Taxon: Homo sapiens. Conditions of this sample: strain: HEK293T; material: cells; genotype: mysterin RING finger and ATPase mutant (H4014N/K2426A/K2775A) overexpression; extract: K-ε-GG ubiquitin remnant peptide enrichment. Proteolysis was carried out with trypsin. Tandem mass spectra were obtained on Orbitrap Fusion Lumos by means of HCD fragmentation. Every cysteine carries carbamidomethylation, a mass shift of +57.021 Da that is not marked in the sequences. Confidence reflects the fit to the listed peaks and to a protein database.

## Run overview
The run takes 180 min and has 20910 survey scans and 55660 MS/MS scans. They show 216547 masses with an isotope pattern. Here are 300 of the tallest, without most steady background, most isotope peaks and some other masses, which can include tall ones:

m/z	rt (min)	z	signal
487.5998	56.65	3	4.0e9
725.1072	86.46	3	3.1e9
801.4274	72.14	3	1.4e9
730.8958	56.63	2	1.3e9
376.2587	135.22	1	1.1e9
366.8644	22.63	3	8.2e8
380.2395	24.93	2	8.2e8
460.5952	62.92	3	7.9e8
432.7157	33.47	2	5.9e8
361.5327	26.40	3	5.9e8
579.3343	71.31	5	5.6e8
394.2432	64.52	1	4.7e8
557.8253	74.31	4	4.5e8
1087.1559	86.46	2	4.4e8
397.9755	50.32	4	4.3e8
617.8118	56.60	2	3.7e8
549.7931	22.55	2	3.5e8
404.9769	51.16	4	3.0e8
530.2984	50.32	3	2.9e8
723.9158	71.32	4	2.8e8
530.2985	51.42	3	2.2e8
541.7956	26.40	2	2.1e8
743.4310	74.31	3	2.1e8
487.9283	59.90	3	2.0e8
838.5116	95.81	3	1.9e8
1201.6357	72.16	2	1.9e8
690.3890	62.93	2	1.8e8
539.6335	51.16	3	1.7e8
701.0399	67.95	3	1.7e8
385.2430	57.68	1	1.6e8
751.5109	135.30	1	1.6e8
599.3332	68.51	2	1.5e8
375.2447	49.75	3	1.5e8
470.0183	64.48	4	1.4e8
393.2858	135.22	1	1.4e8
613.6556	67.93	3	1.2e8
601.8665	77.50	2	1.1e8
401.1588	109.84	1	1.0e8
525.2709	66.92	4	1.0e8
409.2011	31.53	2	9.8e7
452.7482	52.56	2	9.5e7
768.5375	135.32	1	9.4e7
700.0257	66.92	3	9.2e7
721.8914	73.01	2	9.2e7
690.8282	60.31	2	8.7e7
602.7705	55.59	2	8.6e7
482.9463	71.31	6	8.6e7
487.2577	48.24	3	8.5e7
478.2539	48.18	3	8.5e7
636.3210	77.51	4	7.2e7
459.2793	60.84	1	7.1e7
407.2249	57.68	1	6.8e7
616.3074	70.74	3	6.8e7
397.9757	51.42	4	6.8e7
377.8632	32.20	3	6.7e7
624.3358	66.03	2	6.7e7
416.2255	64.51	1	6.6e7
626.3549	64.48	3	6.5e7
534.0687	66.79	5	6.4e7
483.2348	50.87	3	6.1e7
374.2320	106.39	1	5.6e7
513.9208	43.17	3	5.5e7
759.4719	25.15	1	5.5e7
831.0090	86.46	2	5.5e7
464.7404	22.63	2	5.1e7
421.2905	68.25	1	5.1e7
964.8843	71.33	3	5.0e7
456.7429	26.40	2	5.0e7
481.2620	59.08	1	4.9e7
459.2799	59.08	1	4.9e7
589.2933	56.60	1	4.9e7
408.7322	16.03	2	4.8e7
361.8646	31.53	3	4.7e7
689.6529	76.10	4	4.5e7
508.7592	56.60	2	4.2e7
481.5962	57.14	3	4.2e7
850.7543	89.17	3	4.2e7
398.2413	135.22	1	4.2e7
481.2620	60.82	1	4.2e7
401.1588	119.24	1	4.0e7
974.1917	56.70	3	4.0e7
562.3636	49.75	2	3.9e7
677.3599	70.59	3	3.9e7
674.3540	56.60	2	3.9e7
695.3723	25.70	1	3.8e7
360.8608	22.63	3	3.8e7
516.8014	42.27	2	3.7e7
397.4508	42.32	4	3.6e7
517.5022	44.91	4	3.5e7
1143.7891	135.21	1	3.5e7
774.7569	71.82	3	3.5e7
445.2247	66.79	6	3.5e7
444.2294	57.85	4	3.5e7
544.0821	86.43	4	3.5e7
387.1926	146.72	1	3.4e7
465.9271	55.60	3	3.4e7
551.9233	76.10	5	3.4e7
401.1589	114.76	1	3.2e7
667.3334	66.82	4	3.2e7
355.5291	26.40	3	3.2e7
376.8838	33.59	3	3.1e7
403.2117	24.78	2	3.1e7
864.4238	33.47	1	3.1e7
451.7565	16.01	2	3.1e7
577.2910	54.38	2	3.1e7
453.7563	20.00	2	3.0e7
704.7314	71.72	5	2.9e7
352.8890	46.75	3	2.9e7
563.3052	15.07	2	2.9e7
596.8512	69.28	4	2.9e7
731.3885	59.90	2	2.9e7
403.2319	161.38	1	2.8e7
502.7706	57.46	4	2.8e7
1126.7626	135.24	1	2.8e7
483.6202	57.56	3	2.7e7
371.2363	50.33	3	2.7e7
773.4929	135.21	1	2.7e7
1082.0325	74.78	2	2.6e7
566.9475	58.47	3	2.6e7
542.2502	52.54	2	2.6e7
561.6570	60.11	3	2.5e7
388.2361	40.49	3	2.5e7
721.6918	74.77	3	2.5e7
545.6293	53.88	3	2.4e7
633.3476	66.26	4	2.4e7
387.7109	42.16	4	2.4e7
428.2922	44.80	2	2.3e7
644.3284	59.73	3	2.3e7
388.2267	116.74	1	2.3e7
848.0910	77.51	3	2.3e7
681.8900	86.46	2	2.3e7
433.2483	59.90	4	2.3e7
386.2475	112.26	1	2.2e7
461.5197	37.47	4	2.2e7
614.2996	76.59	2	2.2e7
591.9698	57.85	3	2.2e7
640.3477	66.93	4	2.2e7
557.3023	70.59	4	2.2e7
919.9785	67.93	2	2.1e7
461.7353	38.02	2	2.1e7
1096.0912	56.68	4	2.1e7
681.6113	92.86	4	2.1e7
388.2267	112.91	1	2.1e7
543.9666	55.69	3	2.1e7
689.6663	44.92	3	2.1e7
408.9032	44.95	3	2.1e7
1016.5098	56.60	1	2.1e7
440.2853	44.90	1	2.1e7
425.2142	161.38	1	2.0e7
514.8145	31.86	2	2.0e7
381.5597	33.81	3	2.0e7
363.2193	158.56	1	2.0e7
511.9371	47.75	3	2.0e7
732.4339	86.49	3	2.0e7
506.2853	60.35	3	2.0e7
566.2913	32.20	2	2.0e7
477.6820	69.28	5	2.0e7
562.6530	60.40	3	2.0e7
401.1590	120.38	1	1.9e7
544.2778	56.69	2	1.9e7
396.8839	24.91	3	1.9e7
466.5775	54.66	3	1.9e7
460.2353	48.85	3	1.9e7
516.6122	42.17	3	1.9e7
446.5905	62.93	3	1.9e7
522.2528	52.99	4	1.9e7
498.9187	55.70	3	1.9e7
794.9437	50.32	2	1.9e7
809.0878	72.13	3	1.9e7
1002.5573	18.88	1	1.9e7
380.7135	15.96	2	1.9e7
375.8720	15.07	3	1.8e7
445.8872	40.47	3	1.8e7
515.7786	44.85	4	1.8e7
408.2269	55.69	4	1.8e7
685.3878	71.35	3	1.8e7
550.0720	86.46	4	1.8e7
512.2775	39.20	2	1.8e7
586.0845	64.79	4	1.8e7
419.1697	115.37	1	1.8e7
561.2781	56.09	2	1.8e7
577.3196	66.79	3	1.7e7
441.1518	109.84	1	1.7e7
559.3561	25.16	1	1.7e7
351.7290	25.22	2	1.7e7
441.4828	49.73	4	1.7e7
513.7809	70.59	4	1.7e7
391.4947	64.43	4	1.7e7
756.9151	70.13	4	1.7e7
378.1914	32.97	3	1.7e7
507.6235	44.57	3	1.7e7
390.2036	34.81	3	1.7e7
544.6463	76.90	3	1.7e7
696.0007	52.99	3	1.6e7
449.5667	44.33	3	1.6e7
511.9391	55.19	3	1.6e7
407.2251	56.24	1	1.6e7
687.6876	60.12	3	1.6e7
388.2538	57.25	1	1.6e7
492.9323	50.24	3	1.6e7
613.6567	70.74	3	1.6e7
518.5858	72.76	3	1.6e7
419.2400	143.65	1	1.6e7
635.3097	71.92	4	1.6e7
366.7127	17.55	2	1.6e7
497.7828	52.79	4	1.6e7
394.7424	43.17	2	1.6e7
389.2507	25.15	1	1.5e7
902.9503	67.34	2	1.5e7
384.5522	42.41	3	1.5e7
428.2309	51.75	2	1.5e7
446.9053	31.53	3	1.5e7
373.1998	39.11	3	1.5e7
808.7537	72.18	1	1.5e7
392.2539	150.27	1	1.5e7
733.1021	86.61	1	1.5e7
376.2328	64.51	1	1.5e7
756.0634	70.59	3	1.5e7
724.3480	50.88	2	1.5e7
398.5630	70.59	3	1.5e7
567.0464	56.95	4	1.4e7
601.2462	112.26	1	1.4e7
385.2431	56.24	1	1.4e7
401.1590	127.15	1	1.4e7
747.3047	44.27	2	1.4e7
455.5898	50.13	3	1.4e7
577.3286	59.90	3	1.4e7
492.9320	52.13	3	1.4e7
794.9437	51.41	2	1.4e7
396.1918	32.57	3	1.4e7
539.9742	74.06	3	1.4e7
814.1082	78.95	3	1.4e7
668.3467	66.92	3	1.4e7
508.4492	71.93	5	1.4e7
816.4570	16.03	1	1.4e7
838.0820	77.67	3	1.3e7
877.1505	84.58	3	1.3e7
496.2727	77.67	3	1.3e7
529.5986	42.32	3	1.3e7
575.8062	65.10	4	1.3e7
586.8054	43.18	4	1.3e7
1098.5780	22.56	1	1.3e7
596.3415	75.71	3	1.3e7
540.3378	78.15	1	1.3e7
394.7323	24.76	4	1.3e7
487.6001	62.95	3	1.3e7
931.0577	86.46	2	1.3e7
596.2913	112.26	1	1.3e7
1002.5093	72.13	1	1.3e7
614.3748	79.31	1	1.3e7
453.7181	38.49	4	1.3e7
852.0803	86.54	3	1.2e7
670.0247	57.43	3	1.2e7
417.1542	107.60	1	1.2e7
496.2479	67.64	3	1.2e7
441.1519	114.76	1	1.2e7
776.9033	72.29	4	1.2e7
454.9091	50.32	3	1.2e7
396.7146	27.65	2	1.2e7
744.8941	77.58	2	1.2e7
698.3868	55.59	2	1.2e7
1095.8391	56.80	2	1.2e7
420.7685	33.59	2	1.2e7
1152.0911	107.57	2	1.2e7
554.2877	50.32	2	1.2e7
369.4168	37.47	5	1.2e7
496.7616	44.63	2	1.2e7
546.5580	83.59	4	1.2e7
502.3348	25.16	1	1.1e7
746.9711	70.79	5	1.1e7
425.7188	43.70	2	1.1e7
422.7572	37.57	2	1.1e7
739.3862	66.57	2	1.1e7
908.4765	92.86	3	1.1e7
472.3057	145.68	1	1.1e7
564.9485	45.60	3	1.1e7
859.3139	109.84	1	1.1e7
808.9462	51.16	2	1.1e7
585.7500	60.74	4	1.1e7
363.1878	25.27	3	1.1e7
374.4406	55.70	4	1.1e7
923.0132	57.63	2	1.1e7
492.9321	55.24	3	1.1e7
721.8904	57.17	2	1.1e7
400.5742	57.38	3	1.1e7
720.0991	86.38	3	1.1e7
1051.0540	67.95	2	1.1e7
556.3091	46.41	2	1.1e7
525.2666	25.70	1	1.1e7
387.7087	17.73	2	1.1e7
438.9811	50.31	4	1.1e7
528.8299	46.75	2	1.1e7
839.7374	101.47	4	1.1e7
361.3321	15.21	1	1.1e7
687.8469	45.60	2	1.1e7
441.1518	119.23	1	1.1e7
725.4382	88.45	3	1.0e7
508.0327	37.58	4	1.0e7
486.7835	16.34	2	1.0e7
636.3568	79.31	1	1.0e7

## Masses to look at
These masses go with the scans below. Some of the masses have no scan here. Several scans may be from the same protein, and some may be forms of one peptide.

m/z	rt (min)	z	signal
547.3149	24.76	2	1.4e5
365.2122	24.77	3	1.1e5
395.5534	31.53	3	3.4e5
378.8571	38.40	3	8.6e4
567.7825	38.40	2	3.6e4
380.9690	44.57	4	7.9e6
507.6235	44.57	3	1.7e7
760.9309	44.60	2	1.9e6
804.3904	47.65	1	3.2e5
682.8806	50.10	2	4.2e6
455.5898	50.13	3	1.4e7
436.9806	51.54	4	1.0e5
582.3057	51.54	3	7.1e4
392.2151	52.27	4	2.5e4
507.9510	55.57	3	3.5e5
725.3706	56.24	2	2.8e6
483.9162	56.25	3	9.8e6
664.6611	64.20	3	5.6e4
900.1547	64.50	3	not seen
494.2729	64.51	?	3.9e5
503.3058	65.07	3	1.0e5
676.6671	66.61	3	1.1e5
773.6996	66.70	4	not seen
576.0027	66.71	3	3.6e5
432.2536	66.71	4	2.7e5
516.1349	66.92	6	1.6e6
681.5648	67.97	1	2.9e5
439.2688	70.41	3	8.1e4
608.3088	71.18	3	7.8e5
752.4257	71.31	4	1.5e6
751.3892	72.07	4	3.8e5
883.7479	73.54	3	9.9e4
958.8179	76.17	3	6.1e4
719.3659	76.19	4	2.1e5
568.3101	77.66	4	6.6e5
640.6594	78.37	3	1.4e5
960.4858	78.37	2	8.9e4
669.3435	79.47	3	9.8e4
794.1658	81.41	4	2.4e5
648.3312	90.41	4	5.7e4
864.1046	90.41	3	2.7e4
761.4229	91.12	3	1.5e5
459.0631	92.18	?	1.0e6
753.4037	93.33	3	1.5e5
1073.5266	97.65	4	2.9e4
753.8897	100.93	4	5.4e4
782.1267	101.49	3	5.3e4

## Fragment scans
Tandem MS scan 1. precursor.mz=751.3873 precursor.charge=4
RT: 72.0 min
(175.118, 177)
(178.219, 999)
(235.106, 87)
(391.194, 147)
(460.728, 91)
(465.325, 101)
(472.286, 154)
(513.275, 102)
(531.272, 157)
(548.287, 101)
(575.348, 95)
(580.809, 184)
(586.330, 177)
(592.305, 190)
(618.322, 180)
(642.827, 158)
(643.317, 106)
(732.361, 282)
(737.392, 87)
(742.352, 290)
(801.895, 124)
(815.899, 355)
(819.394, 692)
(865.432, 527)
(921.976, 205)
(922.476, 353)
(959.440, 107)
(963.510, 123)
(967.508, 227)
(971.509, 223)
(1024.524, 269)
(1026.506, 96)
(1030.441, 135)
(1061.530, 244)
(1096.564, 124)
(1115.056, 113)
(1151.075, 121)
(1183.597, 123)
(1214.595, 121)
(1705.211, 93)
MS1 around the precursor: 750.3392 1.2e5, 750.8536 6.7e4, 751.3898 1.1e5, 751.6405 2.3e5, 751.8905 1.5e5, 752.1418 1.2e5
Candidates:
#1 KIYAVEASTMAQHAEVLVK(gg)SNNLTDR (90%)
Source protein: Histone-arginine methyltransferase CARM1 (CARM1, Q86X55)
What each peak is: y1 (175.118); int YA (235.106); y3 (391.194); y8(2+) (531.272); b5 (575.348); y9(2+) (580.809); y5 (618.322); y6 (732.361); b15(2+) (815.899); y7 (819.394); b16(2+) (865.432); b17(2+) (921.976); b17(2+) iso1 (922.476); b9 (963.510); b18(2+) (971.509); y8 (1061.530); y21(2+) (1214.595)

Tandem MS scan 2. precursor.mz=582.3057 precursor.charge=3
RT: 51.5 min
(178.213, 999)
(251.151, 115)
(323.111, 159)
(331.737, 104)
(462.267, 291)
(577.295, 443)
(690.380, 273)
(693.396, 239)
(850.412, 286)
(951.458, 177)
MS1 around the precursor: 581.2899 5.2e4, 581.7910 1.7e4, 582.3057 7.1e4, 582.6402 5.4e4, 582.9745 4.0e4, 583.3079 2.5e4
Candidates:
#1 IHTK(gg)SITCLDISSR (90%)
Source protein: Proteasomal ATPase-associated factor 1 (PAAF1, Q9BRP4)
What each peak is: b2 (251.151); y4 (462.267); y5 (577.295); y6 (690.380); y7 (850.412); y8 (951.458)

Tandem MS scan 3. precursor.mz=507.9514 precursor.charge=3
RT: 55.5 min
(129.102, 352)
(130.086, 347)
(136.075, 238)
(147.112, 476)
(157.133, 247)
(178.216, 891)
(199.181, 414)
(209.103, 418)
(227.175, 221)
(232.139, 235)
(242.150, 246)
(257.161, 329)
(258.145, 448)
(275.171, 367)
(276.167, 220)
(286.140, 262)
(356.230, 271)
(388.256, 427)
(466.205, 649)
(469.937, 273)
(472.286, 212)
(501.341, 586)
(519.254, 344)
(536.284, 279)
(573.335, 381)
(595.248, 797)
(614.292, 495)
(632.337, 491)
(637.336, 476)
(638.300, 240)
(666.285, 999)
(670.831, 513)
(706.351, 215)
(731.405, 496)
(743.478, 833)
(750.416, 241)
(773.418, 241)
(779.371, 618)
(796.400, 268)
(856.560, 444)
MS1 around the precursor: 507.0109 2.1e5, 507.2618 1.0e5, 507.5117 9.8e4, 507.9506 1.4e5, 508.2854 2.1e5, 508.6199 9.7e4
Candidates:
#1 HAAADEALK(gg)ILQK (99%)
Source protein: NF-kappa-B-repressing factor (NKRF, O15226)
What each peak is: y1-H2O (129.102); y1-NH3 (130.086); y1 (147.112); int IL-CO (199.181); b2 (209.103); int IL (227.175); int LQ (242.150); y2-H2O (257.161); y2-NH3 (258.145); y2 (275.171); int LK(gg) (356.230); y3 (388.256); b5 (466.205); y4 (501.341); b6 (595.248); b7 (666.285); y5 (743.478); b8 (779.371); y6 (856.560)

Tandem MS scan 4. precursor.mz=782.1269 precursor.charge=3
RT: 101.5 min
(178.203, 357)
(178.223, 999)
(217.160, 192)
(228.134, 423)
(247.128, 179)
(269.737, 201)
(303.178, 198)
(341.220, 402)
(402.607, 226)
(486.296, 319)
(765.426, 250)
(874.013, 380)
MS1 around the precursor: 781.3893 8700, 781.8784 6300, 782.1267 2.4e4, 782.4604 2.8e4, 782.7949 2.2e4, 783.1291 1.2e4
Candidates:
#1 VQLISGPPAK(gg)LLLIDWPELK (40%)
#2 VQLISGPPAKLLLIDWPELK(gg) (20%)
The site of the modification is ambiguous.
Source protein: Structural maintenance of chromosomes flexible hinge domain-containing protein 1 (SMCHD1, A6NHR9), if the peptide is right
What each peak is for the first candidate: b2 (228.134); b3 (341.220); y4 (486.296); y14(2+) (874.013)

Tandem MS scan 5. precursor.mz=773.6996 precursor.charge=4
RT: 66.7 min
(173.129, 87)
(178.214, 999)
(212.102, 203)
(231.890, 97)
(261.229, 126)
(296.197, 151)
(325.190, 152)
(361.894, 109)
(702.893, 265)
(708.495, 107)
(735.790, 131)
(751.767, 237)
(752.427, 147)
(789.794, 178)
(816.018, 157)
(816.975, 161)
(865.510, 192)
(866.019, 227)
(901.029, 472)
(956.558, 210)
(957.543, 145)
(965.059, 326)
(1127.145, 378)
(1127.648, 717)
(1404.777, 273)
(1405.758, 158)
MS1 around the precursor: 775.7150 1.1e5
Candidates:
#1 VTIAQGGVLPNIQAVLLPKKTESHHK(gg)AK (20%)
#2 VTIAQGGVLPNIQAVLLPKK(gg)TESHHKAK (15%)
#3 VTIAQGGVLPNIQAVLLPKKTESHHKAK(gg) (10%)
#4 VTIAQGGVLPNIQAVLLPK(gg)KTESHHKAK (10%)
The site of the modification is ambiguous.
Source protein: Histone H2A type 1-D (H2AC7, P20671) (or a close relative), if the peptide is right
What each peak is for the first candidate: a2 (173.129); int PN (212.102); b3-H2O (296.197); int LPN (325.190); y11(2+) (702.893); y19(3+) (751.767); y14(2+) (865.510); y14(2+) iso1 (866.019); y15(2+) (901.029); y16(2+) (965.059); y19(2+) (1127.145); y19(2+) iso1 (1127.648); y11 (1404.777)

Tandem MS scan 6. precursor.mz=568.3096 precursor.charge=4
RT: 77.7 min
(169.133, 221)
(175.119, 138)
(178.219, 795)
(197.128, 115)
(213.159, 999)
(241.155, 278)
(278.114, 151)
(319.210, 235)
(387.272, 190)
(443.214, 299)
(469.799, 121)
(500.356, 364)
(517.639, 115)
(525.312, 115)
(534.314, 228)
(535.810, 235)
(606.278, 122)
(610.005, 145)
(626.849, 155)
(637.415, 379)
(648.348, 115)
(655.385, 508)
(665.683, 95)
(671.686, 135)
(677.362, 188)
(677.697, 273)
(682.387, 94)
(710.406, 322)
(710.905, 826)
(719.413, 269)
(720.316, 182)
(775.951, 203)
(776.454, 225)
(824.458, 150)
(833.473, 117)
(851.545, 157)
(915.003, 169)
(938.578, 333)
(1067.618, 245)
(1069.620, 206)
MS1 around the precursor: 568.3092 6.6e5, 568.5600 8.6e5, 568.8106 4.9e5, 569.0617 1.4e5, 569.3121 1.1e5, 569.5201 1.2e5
Candidates: not identified

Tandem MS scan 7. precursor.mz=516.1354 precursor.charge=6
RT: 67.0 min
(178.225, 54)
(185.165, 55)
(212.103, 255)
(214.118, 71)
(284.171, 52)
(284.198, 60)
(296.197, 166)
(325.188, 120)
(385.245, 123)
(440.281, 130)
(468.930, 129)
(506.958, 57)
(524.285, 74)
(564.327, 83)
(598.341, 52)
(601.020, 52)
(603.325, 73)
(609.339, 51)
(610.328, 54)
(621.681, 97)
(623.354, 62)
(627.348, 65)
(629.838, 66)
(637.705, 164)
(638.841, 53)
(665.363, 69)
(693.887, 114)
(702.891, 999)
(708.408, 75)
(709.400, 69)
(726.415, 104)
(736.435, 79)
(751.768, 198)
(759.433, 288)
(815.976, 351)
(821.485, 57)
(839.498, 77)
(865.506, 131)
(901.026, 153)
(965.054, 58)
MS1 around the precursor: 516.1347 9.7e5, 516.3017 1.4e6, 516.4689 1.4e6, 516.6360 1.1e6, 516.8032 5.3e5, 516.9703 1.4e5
Candidates:
#1 VTIAQGGVLPNIQAVLLPK(gg)KTESHHKAK (30%)
#2 VTIAQGGVLPNIQAVLLPKKTESHHK(gg)AK (30%)
#3 VTIAQGGVLPNIQAVLLPKK(gg)TESHHKAK (25%)
The site of the modification is ambiguous.
Source protein: Histone H2A type 1-D (H2AC7, P20671) (or a close relative)
What each peak is for the first candidate: int PN (212.103); int GGV (214.118); int AVL (284.198); b3-H2O (296.197); int LPN (325.188); b4 (385.245); y11(3+) (468.930); y9-H2O(2+) (524.285); y15(3+) (601.020); b7-H2O (609.339); int PNIQAV (623.354); b7 (627.348); y11-H2O(2+) (693.887); y11(2+) (702.891); b8-H2O (708.408); b8 (726.415); y19(3+) (751.768); y12(2+) (759.433); y13(2+) (815.976); b9-H2O (821.485); b9 (839.498); y14(2+) (865.506); y15(2+) (901.026); y16(2+) (965.054)

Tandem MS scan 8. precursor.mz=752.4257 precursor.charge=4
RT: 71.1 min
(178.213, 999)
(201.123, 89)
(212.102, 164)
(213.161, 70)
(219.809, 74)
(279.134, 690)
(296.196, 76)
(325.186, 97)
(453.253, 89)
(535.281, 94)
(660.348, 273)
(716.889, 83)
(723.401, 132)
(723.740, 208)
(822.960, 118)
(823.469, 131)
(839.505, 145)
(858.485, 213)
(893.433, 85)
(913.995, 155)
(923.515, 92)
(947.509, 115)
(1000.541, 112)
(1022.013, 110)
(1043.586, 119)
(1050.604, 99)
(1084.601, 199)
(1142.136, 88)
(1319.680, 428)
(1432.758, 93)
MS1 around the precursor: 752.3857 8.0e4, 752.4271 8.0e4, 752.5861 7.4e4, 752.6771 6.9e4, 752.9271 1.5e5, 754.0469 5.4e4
Candidates:
#1 VTIAQGGVLPNIQAVLLPK(gg)K(gg)TESHHK (35%)
Source protein: Histone H2A type 1-D (H2AC7, P20671) (or a close relative), if the peptide is right
What each peak is: b2 (201.123); b3-H2O (296.196); int LPN (325.186); y9(2+) (660.348); y10(2+) (716.889); y17(3+) (723.401); y17(3+) iso1 (723.740); y12(2+) (822.960); b9 (839.505); y13(2+) (858.485); y14-NH3(2+) (913.995); b11 (1050.604); y17(2+) (1084.601); y9 (1319.680); y10 (1432.758)

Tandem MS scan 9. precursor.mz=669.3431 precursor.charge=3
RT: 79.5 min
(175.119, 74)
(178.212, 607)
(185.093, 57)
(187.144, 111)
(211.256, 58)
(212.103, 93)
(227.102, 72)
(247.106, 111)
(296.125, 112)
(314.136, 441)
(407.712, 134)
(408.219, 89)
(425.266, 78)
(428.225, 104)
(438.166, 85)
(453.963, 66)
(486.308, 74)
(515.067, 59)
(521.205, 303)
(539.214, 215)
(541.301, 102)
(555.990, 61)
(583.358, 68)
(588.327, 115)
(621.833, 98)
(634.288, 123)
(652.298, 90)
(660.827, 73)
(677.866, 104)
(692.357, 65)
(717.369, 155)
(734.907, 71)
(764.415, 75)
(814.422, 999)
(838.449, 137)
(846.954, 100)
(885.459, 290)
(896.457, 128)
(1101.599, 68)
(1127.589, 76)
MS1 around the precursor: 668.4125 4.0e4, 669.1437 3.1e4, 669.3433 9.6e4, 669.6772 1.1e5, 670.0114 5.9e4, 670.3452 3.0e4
Candidates:
#1 (pyro)-QYYTLLNK(gg)APEYLHR (99%)
Source protein: Ras GTPase-activating protein-binding protein 2 (G3BP2, Q9UN86)
What each peak is: y1 (175.119); int PE (227.102); a2 (247.106); y6(2+) (407.712); y3 (425.266); int NK(gg)A (428.225); b3 (438.166); b4-H2O (521.205); b4 (539.214); int LLNK(gg) (583.358); y4 (588.327); b5-H2O (634.288); b5 (652.298); y10(2+) (677.866); y5 (717.369); y6 (814.422); y7 (885.459); y8 (1127.589)

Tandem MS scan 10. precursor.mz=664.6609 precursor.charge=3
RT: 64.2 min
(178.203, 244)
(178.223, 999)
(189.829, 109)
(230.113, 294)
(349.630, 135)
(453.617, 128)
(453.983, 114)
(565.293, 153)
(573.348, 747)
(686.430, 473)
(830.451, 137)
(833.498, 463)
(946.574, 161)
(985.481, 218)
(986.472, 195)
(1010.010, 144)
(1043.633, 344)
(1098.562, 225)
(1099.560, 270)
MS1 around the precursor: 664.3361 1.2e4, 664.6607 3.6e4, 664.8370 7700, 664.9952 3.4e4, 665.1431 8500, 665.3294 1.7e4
Candidates:
#1 GSNEEDTDTPLFIGK(gg)VR (90%)
Source protein: Structural maintenance of chromosomes flexible hinge domain-containing protein 1 (SMCHD1, A6NHR9)
What each peak is: y4 (573.348); y5 (686.430); y6 (833.498); y7 (946.574); y8 (1043.633)

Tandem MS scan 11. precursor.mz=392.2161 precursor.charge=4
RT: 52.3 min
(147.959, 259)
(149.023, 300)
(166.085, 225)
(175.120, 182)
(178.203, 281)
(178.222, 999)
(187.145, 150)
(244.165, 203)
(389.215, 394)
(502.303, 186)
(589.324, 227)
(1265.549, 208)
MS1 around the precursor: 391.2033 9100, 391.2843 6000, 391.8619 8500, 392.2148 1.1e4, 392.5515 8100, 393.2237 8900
Candidates:
#1 GHK(gg)GGILDTAIVDR (60%)
Source protein: Proteasomal ATPase-associated factor 1 (PAAF1, Q9BRP4), if the peptide is right
What each peak is: y1 (175.120); y3 (389.215); y4 (502.303); b11(2+) (589.324)

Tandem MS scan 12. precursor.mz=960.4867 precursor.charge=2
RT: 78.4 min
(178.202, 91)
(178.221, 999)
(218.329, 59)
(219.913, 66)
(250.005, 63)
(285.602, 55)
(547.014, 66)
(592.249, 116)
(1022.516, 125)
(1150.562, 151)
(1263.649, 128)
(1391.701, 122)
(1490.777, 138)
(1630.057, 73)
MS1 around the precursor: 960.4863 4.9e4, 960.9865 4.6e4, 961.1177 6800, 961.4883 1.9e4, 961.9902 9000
Candidates:
#1 GTAEAVQIQFGLINCGNK (90%)
Source protein: Fascin (FSCN1, Q16658)
What each peak is: y5 (592.249); y9 (1022.516); y10 (1150.562); y11 (1263.649); y12 (1391.701); y13 (1490.777)

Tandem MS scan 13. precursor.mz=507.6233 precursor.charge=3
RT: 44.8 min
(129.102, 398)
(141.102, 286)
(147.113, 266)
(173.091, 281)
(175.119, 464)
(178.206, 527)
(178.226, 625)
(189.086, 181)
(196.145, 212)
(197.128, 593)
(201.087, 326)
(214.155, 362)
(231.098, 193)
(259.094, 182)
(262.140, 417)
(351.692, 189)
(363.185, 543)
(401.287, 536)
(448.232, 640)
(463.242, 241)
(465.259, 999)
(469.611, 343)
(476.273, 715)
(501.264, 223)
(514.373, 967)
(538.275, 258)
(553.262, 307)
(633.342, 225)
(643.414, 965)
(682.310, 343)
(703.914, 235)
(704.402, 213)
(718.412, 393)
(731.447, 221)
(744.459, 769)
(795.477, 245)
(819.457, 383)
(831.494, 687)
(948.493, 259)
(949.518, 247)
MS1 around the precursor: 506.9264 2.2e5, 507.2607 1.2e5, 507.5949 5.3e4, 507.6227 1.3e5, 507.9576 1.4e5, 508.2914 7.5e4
Candidates:
#1 RYQK(gg)STELLIR (99%)
Source protein: Histone H3.3 (H3-3A, P84243) (or a close relative)
What each peak is: y1 (175.119); y3 (401.287); b3 (448.232); y4 (514.373); y5 (643.414); y6 (744.459); y7 (831.494)

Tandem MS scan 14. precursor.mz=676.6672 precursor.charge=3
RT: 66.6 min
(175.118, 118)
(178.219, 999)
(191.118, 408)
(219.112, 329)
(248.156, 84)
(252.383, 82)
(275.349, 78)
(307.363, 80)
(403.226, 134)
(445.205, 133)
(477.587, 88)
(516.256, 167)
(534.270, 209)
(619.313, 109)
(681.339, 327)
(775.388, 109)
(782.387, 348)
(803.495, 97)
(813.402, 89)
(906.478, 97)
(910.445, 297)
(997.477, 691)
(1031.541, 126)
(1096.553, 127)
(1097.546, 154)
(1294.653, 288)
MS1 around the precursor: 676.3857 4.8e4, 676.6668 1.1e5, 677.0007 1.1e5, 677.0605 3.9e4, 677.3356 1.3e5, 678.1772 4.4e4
Candidates:
#1 FAASK(gg)DPTVSQTFMLDR (99%)
Source protein: General transcription factor 3C polypeptide 4 (GTF3C4, Q9UKN8)
What each peak is: y1 (175.118); a2 (191.118); b2 (219.112); y3 (403.226); int SK(gg)D (445.205); b9(2+) (516.256); y4 (534.270); b5 (619.313); y5 (681.339); y6 (782.387); b7-H2O (813.402); y7 (910.445); y8 (997.477); y9 (1096.553); y11 (1294.653)

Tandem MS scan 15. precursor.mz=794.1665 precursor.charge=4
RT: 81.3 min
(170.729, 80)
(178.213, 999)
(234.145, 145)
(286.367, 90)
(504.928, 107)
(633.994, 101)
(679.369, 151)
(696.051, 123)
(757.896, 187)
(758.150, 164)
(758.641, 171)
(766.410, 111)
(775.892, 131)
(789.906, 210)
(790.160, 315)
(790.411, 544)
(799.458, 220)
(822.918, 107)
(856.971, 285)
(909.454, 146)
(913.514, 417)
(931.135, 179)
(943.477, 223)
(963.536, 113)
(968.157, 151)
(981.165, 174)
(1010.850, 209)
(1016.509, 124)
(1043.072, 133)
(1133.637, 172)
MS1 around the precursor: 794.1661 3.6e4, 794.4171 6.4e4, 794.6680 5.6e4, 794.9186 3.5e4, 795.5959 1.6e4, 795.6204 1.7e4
Candidates:
#1 KQQAK(gg)FDECVLDKLGWVRPDLGELSK (30%)
#2 K(gg)QQAKFDECVLDKLGWVRPDLGELSK (30%)
The site of the modification is ambiguous.
Source protein: NADH dehydrogenase [ubiquinone] 1 alpha subcomplex subunit 8 (NDUFA8, P51970), if the peptide is right
What each peak is for the first candidate: y2 (234.145); precursor-NH3(4+) (789.906); precursor-NH3(4+) iso1 (790.160); precursor-NH3(4+) iso2 (790.411); y14(2+) (799.458); y15(2+) (856.971); y16(2+) (913.514); y18(2+) (1043.072)

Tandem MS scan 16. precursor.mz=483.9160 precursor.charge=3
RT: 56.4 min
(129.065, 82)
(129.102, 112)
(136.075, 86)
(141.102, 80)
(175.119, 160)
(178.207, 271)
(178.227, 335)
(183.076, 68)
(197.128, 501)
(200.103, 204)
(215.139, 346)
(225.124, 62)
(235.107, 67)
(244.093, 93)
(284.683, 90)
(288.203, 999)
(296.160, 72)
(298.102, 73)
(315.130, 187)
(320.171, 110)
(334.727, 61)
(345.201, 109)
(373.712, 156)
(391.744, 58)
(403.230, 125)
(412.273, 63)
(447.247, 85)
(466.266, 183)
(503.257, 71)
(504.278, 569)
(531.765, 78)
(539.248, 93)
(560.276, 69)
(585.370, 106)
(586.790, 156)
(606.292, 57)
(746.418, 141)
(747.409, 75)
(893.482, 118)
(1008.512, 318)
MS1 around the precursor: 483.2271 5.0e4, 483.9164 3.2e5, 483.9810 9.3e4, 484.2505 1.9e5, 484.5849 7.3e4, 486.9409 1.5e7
Candidates:
#1 EIAQDFK(gg)TDLR (99%)
Source protein: Histone H3.3 (H3-3A, P84243) (or a close relative)
What each peak is: y1 (175.119); int AQ (200.103); a2 (215.139); b2-H2O (225.124); int QD (244.093); y2 (288.203); b3-H2O (296.160); int AQD (315.130); y5(2+) (373.712); y3 (403.230); y6(2+) (447.247); y4 (504.278); b5-H2O (539.248); y8-NH3(2+) (560.276); int DFK(gg)T (606.292); y5 (746.418); y6 (893.482); y7 (1008.512)

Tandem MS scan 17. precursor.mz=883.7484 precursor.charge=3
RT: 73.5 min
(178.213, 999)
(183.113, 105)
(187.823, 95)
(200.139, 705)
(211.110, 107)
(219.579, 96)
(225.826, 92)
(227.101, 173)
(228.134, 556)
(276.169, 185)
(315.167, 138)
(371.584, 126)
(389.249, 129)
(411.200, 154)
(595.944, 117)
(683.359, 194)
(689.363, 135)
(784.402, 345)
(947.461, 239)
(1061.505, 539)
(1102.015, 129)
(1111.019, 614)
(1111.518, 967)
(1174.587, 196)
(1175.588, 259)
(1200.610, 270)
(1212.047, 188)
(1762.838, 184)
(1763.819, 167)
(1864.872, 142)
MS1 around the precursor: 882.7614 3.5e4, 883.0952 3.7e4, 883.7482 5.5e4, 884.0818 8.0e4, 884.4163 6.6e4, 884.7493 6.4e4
Candidates:
#1 NLSNPEMTSGSDK(gg)INYTYMLTR (99%)
Source protein: NF-kappa-B-repressing factor (NKRF, O15226)
What each peak is: a2 (200.139); b2-NH3 (211.110); int PE (227.101); b2 (228.134); y2 (276.169); b3 (315.167); y3 (389.249); b4-H2O (411.200); y5 (683.359); y6 (784.402); y7 (947.461); y8 (1061.505); y18-H2O(2+) (1102.015); y18(2+) (1111.019); y18(2+) iso1 (1111.518); y9 (1174.587); y9 iso1 (1175.588); y14 (1762.838)

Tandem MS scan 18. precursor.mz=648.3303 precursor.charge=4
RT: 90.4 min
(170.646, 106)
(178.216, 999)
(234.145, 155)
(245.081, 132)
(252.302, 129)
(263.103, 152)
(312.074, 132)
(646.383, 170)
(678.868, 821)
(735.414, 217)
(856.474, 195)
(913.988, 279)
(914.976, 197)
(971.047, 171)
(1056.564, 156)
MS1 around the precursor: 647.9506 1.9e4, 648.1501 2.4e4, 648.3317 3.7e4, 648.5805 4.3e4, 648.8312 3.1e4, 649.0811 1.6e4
Candidates:
#1 FDECVLDK(gg)LGWVRPDLGELSK (90%)
Source protein: NADH dehydrogenase [ubiquinone] 1 alpha subcomplex subunit 8 (NDUFA8, P51970)
What each peak is: y2 (234.145); b2 (263.103); y6 (646.383); y12(2+) (678.868); y13(2+) (735.414); y14(2+) (856.474); y15(2+) (913.988)

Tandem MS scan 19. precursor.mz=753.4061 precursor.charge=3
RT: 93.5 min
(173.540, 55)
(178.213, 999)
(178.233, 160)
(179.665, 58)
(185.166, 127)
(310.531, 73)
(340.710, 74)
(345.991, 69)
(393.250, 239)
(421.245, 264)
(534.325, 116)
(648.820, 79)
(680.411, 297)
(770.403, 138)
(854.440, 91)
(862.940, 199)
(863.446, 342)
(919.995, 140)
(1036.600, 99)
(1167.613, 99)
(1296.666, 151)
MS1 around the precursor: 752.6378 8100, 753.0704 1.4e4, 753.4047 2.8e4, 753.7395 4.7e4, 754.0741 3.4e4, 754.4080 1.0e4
Candidates:
#1 (pyro)-QPVILWK(gg)EMDQLPVHSIK (90%)
Source protein: General transcription factor 3C polypeptide 4 (GTF3C4, Q9UKN8)
What each peak is: y6(2+) (340.710); a4 (393.250); b4 (421.245); b5 (534.325); y6 (680.411); y13-NH3(2+) (854.440); y13(2+) (862.940); y13(2+) iso1 (863.446); y10 (1167.613); y11 (1296.666)

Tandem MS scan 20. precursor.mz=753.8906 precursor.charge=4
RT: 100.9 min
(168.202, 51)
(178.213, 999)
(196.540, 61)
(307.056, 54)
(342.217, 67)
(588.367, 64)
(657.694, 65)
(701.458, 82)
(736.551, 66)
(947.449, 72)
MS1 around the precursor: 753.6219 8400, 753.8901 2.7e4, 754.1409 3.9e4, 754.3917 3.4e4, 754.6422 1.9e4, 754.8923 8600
Candidates:
#1 DIQENDEEAVQVK(gg)EQSILELGSLLAK (55%)
Source protein: 26S proteasome non-ATPase regulatory subunit 11 (PSMD11, O00231), if the peptide is right
What each peak is: y6 (588.367); y7 (701.458)

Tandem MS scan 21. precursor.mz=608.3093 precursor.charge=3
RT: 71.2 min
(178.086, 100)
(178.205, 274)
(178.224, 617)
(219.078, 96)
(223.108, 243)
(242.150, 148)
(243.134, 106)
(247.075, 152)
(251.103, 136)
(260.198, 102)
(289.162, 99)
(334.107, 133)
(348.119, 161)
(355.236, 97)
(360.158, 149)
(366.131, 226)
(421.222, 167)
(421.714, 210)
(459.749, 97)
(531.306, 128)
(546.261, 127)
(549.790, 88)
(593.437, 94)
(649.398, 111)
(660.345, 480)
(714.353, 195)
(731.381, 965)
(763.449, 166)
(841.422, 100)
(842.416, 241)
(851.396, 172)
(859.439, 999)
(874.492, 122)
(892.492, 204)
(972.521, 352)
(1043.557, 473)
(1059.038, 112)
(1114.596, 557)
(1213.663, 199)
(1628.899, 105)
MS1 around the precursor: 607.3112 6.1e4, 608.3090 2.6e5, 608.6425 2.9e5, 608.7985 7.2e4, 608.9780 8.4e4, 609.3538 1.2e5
Candidates:
#1 YSDMIVAAIQAEK(gg)NR (99%)
Source protein: Histone H1.0 (H1-0, P07305)
What each peak is: int DM-CO (219.078); a2 (223.108); int IQ (242.150); int DM (247.075); b2 (251.103); y2 (289.162); int SDM (334.107); b3-H2O (348.119); int IVAA (355.236); int DMI (360.158); b3 (366.131); y6-H2O(2+) (421.222); y6-NH3(2+) (421.714); y3 (531.306); y4 (660.345); y5-NH3 (714.353); y5 (731.381); y6-H2O (841.422); y6-NH3 (842.416); b8 (851.396); y6 (859.439); y7 (972.521); y8 (1043.557); y9 (1114.596); y10 (1213.663)

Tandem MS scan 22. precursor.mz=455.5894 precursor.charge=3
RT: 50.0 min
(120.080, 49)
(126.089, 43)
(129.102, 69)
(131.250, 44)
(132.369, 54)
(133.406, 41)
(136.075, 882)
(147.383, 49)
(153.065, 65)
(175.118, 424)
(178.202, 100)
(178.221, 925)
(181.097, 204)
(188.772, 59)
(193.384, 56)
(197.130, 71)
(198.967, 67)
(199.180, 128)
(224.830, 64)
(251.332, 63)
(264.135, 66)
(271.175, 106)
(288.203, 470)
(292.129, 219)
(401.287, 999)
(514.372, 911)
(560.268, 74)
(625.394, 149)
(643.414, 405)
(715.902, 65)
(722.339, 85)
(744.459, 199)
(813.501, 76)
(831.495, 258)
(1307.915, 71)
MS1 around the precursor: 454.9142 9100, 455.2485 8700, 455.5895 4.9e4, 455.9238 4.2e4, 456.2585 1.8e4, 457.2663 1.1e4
Compared with scan 13, the neutral mass is about 156.10 Da lighter. Shared peaks include scan 13's y1, y3, y4, y5, y6 and y7. Shifted by that mass: that scan's b3 to 292.129 (b2 here).
Candidates:
#1 YQK(gg)STELLIR (99%)
Source protein: Histone H3.3 (H3-3A, P84243) (or a close relative)
What each peak is: immonium Y (136.075); y1 (175.118); a2 (264.135); y2-NH3 (271.175); y2 (288.203); b2 (292.129); y3 (401.287); y4 (514.372); int K(gg)STE (560.268); y5 (643.414); y6 (744.459); y7 (831.495)

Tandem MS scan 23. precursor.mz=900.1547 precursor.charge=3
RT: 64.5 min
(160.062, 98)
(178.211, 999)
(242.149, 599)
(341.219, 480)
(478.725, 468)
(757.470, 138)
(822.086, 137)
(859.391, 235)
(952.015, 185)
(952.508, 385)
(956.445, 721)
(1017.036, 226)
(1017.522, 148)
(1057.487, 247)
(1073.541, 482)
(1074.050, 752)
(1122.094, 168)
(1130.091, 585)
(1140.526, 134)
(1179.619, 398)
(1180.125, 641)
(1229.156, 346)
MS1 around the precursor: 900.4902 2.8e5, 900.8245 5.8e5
Candidates:
#1 LQVVLNESNADTYAGRPLPSK(gg)AIK (80%)
#2 LQVVLNESNADTYAGRPLPSKAIK(gg) (5%)
The site of the modification is ambiguous.
Source protein: Structural maintenance of chromosomes flexible hinge domain-containing protein 1 (SMCHD1, A6NHR9)
What each peak is for the first candidate: b2 (242.149); b3 (341.219); y6 (757.470); y17(2+) (952.015); y19(2+) (1073.541); y19(2+) iso1 (1074.050); y20(2+) (1130.091); y21(2+) (1179.619); y21(2+) iso1 (1180.125); y22(2+) (1229.156)

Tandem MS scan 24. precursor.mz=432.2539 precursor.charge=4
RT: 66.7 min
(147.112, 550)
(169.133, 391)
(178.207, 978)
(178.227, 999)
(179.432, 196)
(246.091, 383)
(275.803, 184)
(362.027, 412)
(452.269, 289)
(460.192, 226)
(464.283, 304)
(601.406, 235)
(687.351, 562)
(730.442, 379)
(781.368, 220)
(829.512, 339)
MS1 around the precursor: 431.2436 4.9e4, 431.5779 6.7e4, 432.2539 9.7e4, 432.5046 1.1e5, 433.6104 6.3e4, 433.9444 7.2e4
Candidates:
#1 MNVDKVIPVEK(gg)LVK (99%)
Source protein: Microtubule-associated protein RP/EB family member 2 (MAPRE2, Q15555)
What each peak is: y1 (147.112); b2 (246.091); b4 (460.192); y4 (601.406); b6 (687.351); y5 (730.442); y6 (829.512)

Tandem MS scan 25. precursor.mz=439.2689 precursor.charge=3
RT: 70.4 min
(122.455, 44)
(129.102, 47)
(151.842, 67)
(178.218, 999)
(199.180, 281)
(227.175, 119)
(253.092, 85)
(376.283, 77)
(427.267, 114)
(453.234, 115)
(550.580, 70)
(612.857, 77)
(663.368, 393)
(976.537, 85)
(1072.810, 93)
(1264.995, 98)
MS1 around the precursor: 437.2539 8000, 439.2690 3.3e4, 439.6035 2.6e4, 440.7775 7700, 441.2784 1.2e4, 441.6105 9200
Candidates:
#1 ILIAK(gg)PIMFR (90%)
Source protein: Ras GTPase-activating protein-binding protein 2 (G3BP2, Q9UN86)
What each peak is: a2 (199.180); b2 (227.175); int IAK(gg) (427.267); y3 (453.234); y5 (663.368); y7 (976.537)

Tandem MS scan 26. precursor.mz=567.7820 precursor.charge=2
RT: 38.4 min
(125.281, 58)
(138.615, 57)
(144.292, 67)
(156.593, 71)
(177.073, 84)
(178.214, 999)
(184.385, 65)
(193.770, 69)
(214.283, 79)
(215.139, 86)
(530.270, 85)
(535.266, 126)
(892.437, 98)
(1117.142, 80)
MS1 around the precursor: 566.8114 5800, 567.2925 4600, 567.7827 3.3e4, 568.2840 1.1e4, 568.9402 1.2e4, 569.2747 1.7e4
Candidates:
#1 EIDK(gg)CLSR (90%)
Source protein: Guanine nucleotide-binding protein subunit alpha-13 (GNA13, Q14344)
What each peak is: a2 (215.139); y4 (535.266); y6 (892.437)

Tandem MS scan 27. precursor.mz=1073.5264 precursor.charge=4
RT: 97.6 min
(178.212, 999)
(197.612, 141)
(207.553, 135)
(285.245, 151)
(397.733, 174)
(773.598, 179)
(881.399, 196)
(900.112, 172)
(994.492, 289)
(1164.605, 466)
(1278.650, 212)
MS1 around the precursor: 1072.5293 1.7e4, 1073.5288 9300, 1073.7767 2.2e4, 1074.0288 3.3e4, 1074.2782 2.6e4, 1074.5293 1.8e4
Candidates:
#1 DASGQPIFNASAK(gg)HWTNFVITENANDAIGILNNSASFNK (60%)
Source protein: NF-kappa-B-repressing factor (NKRF, O15226), if the peptide is right
What each peak is: y8 (881.399); y9 (994.492); y11 (1164.605)

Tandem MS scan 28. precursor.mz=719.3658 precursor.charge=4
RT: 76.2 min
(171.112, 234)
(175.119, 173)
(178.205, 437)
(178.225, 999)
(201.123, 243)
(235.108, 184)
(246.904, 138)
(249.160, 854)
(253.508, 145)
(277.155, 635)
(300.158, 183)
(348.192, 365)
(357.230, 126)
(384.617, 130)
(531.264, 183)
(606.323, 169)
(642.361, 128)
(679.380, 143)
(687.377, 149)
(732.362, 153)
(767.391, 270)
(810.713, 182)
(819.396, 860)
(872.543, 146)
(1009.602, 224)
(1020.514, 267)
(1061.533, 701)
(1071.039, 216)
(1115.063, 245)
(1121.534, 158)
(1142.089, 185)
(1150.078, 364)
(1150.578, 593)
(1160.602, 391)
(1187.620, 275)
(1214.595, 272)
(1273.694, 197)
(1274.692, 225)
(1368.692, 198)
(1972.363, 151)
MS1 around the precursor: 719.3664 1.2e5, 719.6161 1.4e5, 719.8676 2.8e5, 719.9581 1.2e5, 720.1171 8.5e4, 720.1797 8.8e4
Against scan 1, the neutral mass is about 128.09 Da lighter. Shared peaks include scan 1's y1, y6, y7, y8, y8(2+) and y21(2+).
Candidates:
#1 IYAVEASTMAQHAEVLVK(gg)SNNLTDR (99%)
Source protein: Histone-arginine methyltransferase CARM1 (CARM1, Q86X55)
What each peak is: int AV (171.112); y1 (175.119); int YA (235.108); a2 (249.160); b2 (277.155); int AVE (300.158); b3 (348.192); y8(2+) (531.264); y6 (732.362); y7 (819.396); y17(2+) (1020.514); y8 (1061.533); y18(2+) (1071.039); y20(2+) (1150.078); y20(2+) iso1 (1150.578); y9 (1160.602); y21(2+) (1214.595); y10 (1273.694); y10 iso1 (1274.692)

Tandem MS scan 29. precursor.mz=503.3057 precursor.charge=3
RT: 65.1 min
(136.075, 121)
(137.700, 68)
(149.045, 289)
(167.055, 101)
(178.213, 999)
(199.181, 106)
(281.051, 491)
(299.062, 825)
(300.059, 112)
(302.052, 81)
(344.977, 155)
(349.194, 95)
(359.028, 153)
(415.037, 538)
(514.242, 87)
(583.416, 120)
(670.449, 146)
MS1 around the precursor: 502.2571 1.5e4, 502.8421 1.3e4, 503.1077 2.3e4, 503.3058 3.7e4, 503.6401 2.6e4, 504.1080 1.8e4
Candidates:
#1 HK(gg)MTLISPIILK (60%)
Source protein: Lysine-specific demethylase 4B (KDM4B, O94953), if the peptide is right
What each peak is: y5 (583.416); y6 (670.449)

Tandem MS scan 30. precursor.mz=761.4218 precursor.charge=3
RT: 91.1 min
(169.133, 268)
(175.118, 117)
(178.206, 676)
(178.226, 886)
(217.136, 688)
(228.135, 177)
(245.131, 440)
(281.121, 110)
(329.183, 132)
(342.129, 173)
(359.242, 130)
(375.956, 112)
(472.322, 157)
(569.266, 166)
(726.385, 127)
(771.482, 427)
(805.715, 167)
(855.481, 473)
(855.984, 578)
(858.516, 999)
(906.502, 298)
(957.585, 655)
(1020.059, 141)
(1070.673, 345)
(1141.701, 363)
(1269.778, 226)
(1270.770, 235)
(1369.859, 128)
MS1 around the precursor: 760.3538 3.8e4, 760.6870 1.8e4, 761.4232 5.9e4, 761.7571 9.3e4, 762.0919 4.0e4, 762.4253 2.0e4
Candidates:
#1 IMLNTPEDVQALVSGK(gg)LALR (99%)
Source protein: 26S proteasome non-ATPase regulatory subunit 11 (PSMD11, O00231)
What each peak is: y1 (175.118); a2 (217.136); int LN (228.135); b2 (245.131); int LNT (329.183); int PED (342.129); y3 (359.242); y4 (472.322); y6 (771.482); y15(2+) (855.481); y15(2+) iso1 (855.984); y7 (858.516); y8 (957.585); y9 (1070.673); y10 (1141.701); y11 (1269.778); y11 iso1 (1270.770)

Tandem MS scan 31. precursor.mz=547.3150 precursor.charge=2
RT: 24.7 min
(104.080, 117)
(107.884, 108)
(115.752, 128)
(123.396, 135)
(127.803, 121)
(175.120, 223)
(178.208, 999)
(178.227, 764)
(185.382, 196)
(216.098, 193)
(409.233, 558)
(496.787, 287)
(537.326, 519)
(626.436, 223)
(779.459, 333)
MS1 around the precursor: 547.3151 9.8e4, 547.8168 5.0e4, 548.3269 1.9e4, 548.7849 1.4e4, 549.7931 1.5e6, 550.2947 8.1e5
Candidates:
#1 TGGVK(gg)KPHR (95%)
Source protein: Histone H3.3 (H3-3A, P84243) (or a close relative)
What each peak is: y1 (175.120); b3 (216.098); y3 (409.233); y8(2+) (496.787); y4 (537.326); y5 (779.459)

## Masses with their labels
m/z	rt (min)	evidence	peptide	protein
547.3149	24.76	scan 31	TGGVK(gg)KPHR	H3-3A (or a close relative)
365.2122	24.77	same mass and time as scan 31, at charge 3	TGGVK(gg)KPHR	H3-3A (or a close relative)
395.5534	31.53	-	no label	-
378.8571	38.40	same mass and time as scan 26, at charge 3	EIDK(gg)CLSR	GNA13
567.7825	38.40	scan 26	EIDK(gg)CLSR	GNA13
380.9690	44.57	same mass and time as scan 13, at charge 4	RYQK(gg)STELLIR	H3-3A (or a close relative)
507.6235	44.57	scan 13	RYQK(gg)STELLIR	H3-3A (or a close relative)
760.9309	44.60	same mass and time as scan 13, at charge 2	RYQK(gg)STELLIR	H3-3A (or a close relative)
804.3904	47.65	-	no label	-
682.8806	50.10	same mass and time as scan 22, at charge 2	YQK(gg)STELLIR	H3-3A (or a close relative)
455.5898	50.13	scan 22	YQK(gg)STELLIR	H3-3A (or a close relative)
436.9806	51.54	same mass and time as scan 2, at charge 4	IHTK(gg)SITCLDISSR	PAAF1
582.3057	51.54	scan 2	IHTK(gg)SITCLDISSR	PAAF1
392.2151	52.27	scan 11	GHK(gg)GGILDTAIVDR (uncertain)	PAAF1, if the peptide is right
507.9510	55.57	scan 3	HAAADEALK(gg)ILQK	NKRF
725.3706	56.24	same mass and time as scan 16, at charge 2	EIAQDFK(gg)TDLR	H3-3A (or a close relative)
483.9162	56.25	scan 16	EIAQDFK(gg)TDLR	H3-3A (or a close relative)
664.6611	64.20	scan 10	GSNEEDTDTPLFIGK(gg)VR	SMCHD1
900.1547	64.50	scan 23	LQVVLNESNADTYAGRPLPSK(gg)AIK (site uncertain)	SMCHD1
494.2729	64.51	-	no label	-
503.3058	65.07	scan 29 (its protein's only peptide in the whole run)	HK(gg)MTLISPIILK (uncertain)	KDM4B, if the peptide is right (rests on one peptide)
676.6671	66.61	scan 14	FAASK(gg)DPTVSQTFMLDR	GTF3C4
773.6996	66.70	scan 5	VTIAQGGVLPNIQAVLLPKKTESHHK(gg)AK (only a guess)	H2AC7 (or a close relative), if the peptide is right
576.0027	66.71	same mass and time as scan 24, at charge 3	MNVDKVIPVEK(gg)LVK	MAPRE2
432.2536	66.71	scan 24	MNVDKVIPVEK(gg)LVK	MAPRE2
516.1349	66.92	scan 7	VTIAQGGVLPNIQAVLLPK(gg)KTESHHKAK (site uncertain)	H2AC7 (or a close relative)
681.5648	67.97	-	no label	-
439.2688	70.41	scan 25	ILIAK(gg)PIMFR	G3BP2
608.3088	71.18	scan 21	YSDMIVAAIQAEK(gg)NR	H1-0
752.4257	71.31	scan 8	VTIAQGGVLPNIQAVLLPK(gg)K(gg)TESHHK (only a guess)	H2AC7 (or a close relative), if the peptide is right
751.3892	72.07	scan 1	KIYAVEASTMAQHAEVLVK(gg)SNNLTDR	CARM1
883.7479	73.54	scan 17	NLSNPEMTSGSDK(gg)INYTYMLTR	NKRF
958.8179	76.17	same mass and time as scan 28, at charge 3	IYAVEASTMAQHAEVLVK(gg)SNNLTDR	CARM1
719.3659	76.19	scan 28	IYAVEASTMAQHAEVLVK(gg)SNNLTDR	CARM1
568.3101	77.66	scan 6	no label	-
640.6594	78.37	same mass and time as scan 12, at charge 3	GTAEAVQIQFGLINCGNK	FSCN1
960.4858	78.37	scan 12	GTAEAVQIQFGLINCGNK	FSCN1
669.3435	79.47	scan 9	(pyro)-QYYTLLNK(gg)APEYLHR	G3BP2
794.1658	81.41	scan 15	KQQAK(gg)FDECVLDKLGWVRPDLGELSK (only a guess)	NDUFA8, if the peptide is right
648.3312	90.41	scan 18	FDECVLDK(gg)LGWVRPDLGELSK	NDUFA8
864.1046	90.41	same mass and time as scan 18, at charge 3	FDECVLDK(gg)LGWVRPDLGELSK	NDUFA8
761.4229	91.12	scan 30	IMLNTPEDVQALVSGK(gg)LALR	PSMD11
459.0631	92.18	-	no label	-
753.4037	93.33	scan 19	(pyro)-QPVILWK(gg)EMDQLPVHSIK	GTF3C4
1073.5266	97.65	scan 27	DASGQPIFNASAK(gg)HWTNFVITENANDAIGILNNSASFNK (uncertain)	NKRF, if the peptide is right
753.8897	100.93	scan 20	DIQENDEEAVQVK(gg)EQSILELGSLLAK (uncertain)	PSMD11, if the peptide is right
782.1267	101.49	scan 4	VQLISGPPAK(gg)LLLIDWPELK (only a guess)	SMCHD1, if the peptide is right

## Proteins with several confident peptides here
- Scans 1 and 28: 2 peptides of Histone-arginine methyltransferase CARM1 (CARM1, Q86X55). These scans cover residues 209-234 of its 608 residues.
- Scans 3 and 17: 2 peptides of NF-kappa-B-repressing factor (NKRF, O15226). These scans cover residues 184-205 and 399-411 of its 690 residues. Scan 27 may belong here too.
- Scans 9 and 25: 2 peptides of Ras GTPase-activating protein-binding protein 2 (G3BP2, Q9UN86). These scans cover residues 18-32 and 388-397 of its 482 residues.
- Scans 10 and 23: 2 peptides of Structural maintenance of chromosomes flexible hinge domain-containing protein 1 (SMCHD1, A6NHR9). These scans cover residues 792-815 and 1543-1559 of its 2005 residues. Scan 4 may belong here too.
- Scans 13, 16, 22 and 31: 4 peptides of Histone H3.3 (H3-3A, P84243). These scans cover residues 33-41, 54-64 and 74-84 of its 136 residues. Each could also come from a close relative.
- Scans 14 and 19: 2 peptides of General transcription factor 3C polypeptide 4 (GTF3C4, Q9UKN8). These scans cover residues 133-149 and 358-375 of its 822 residues.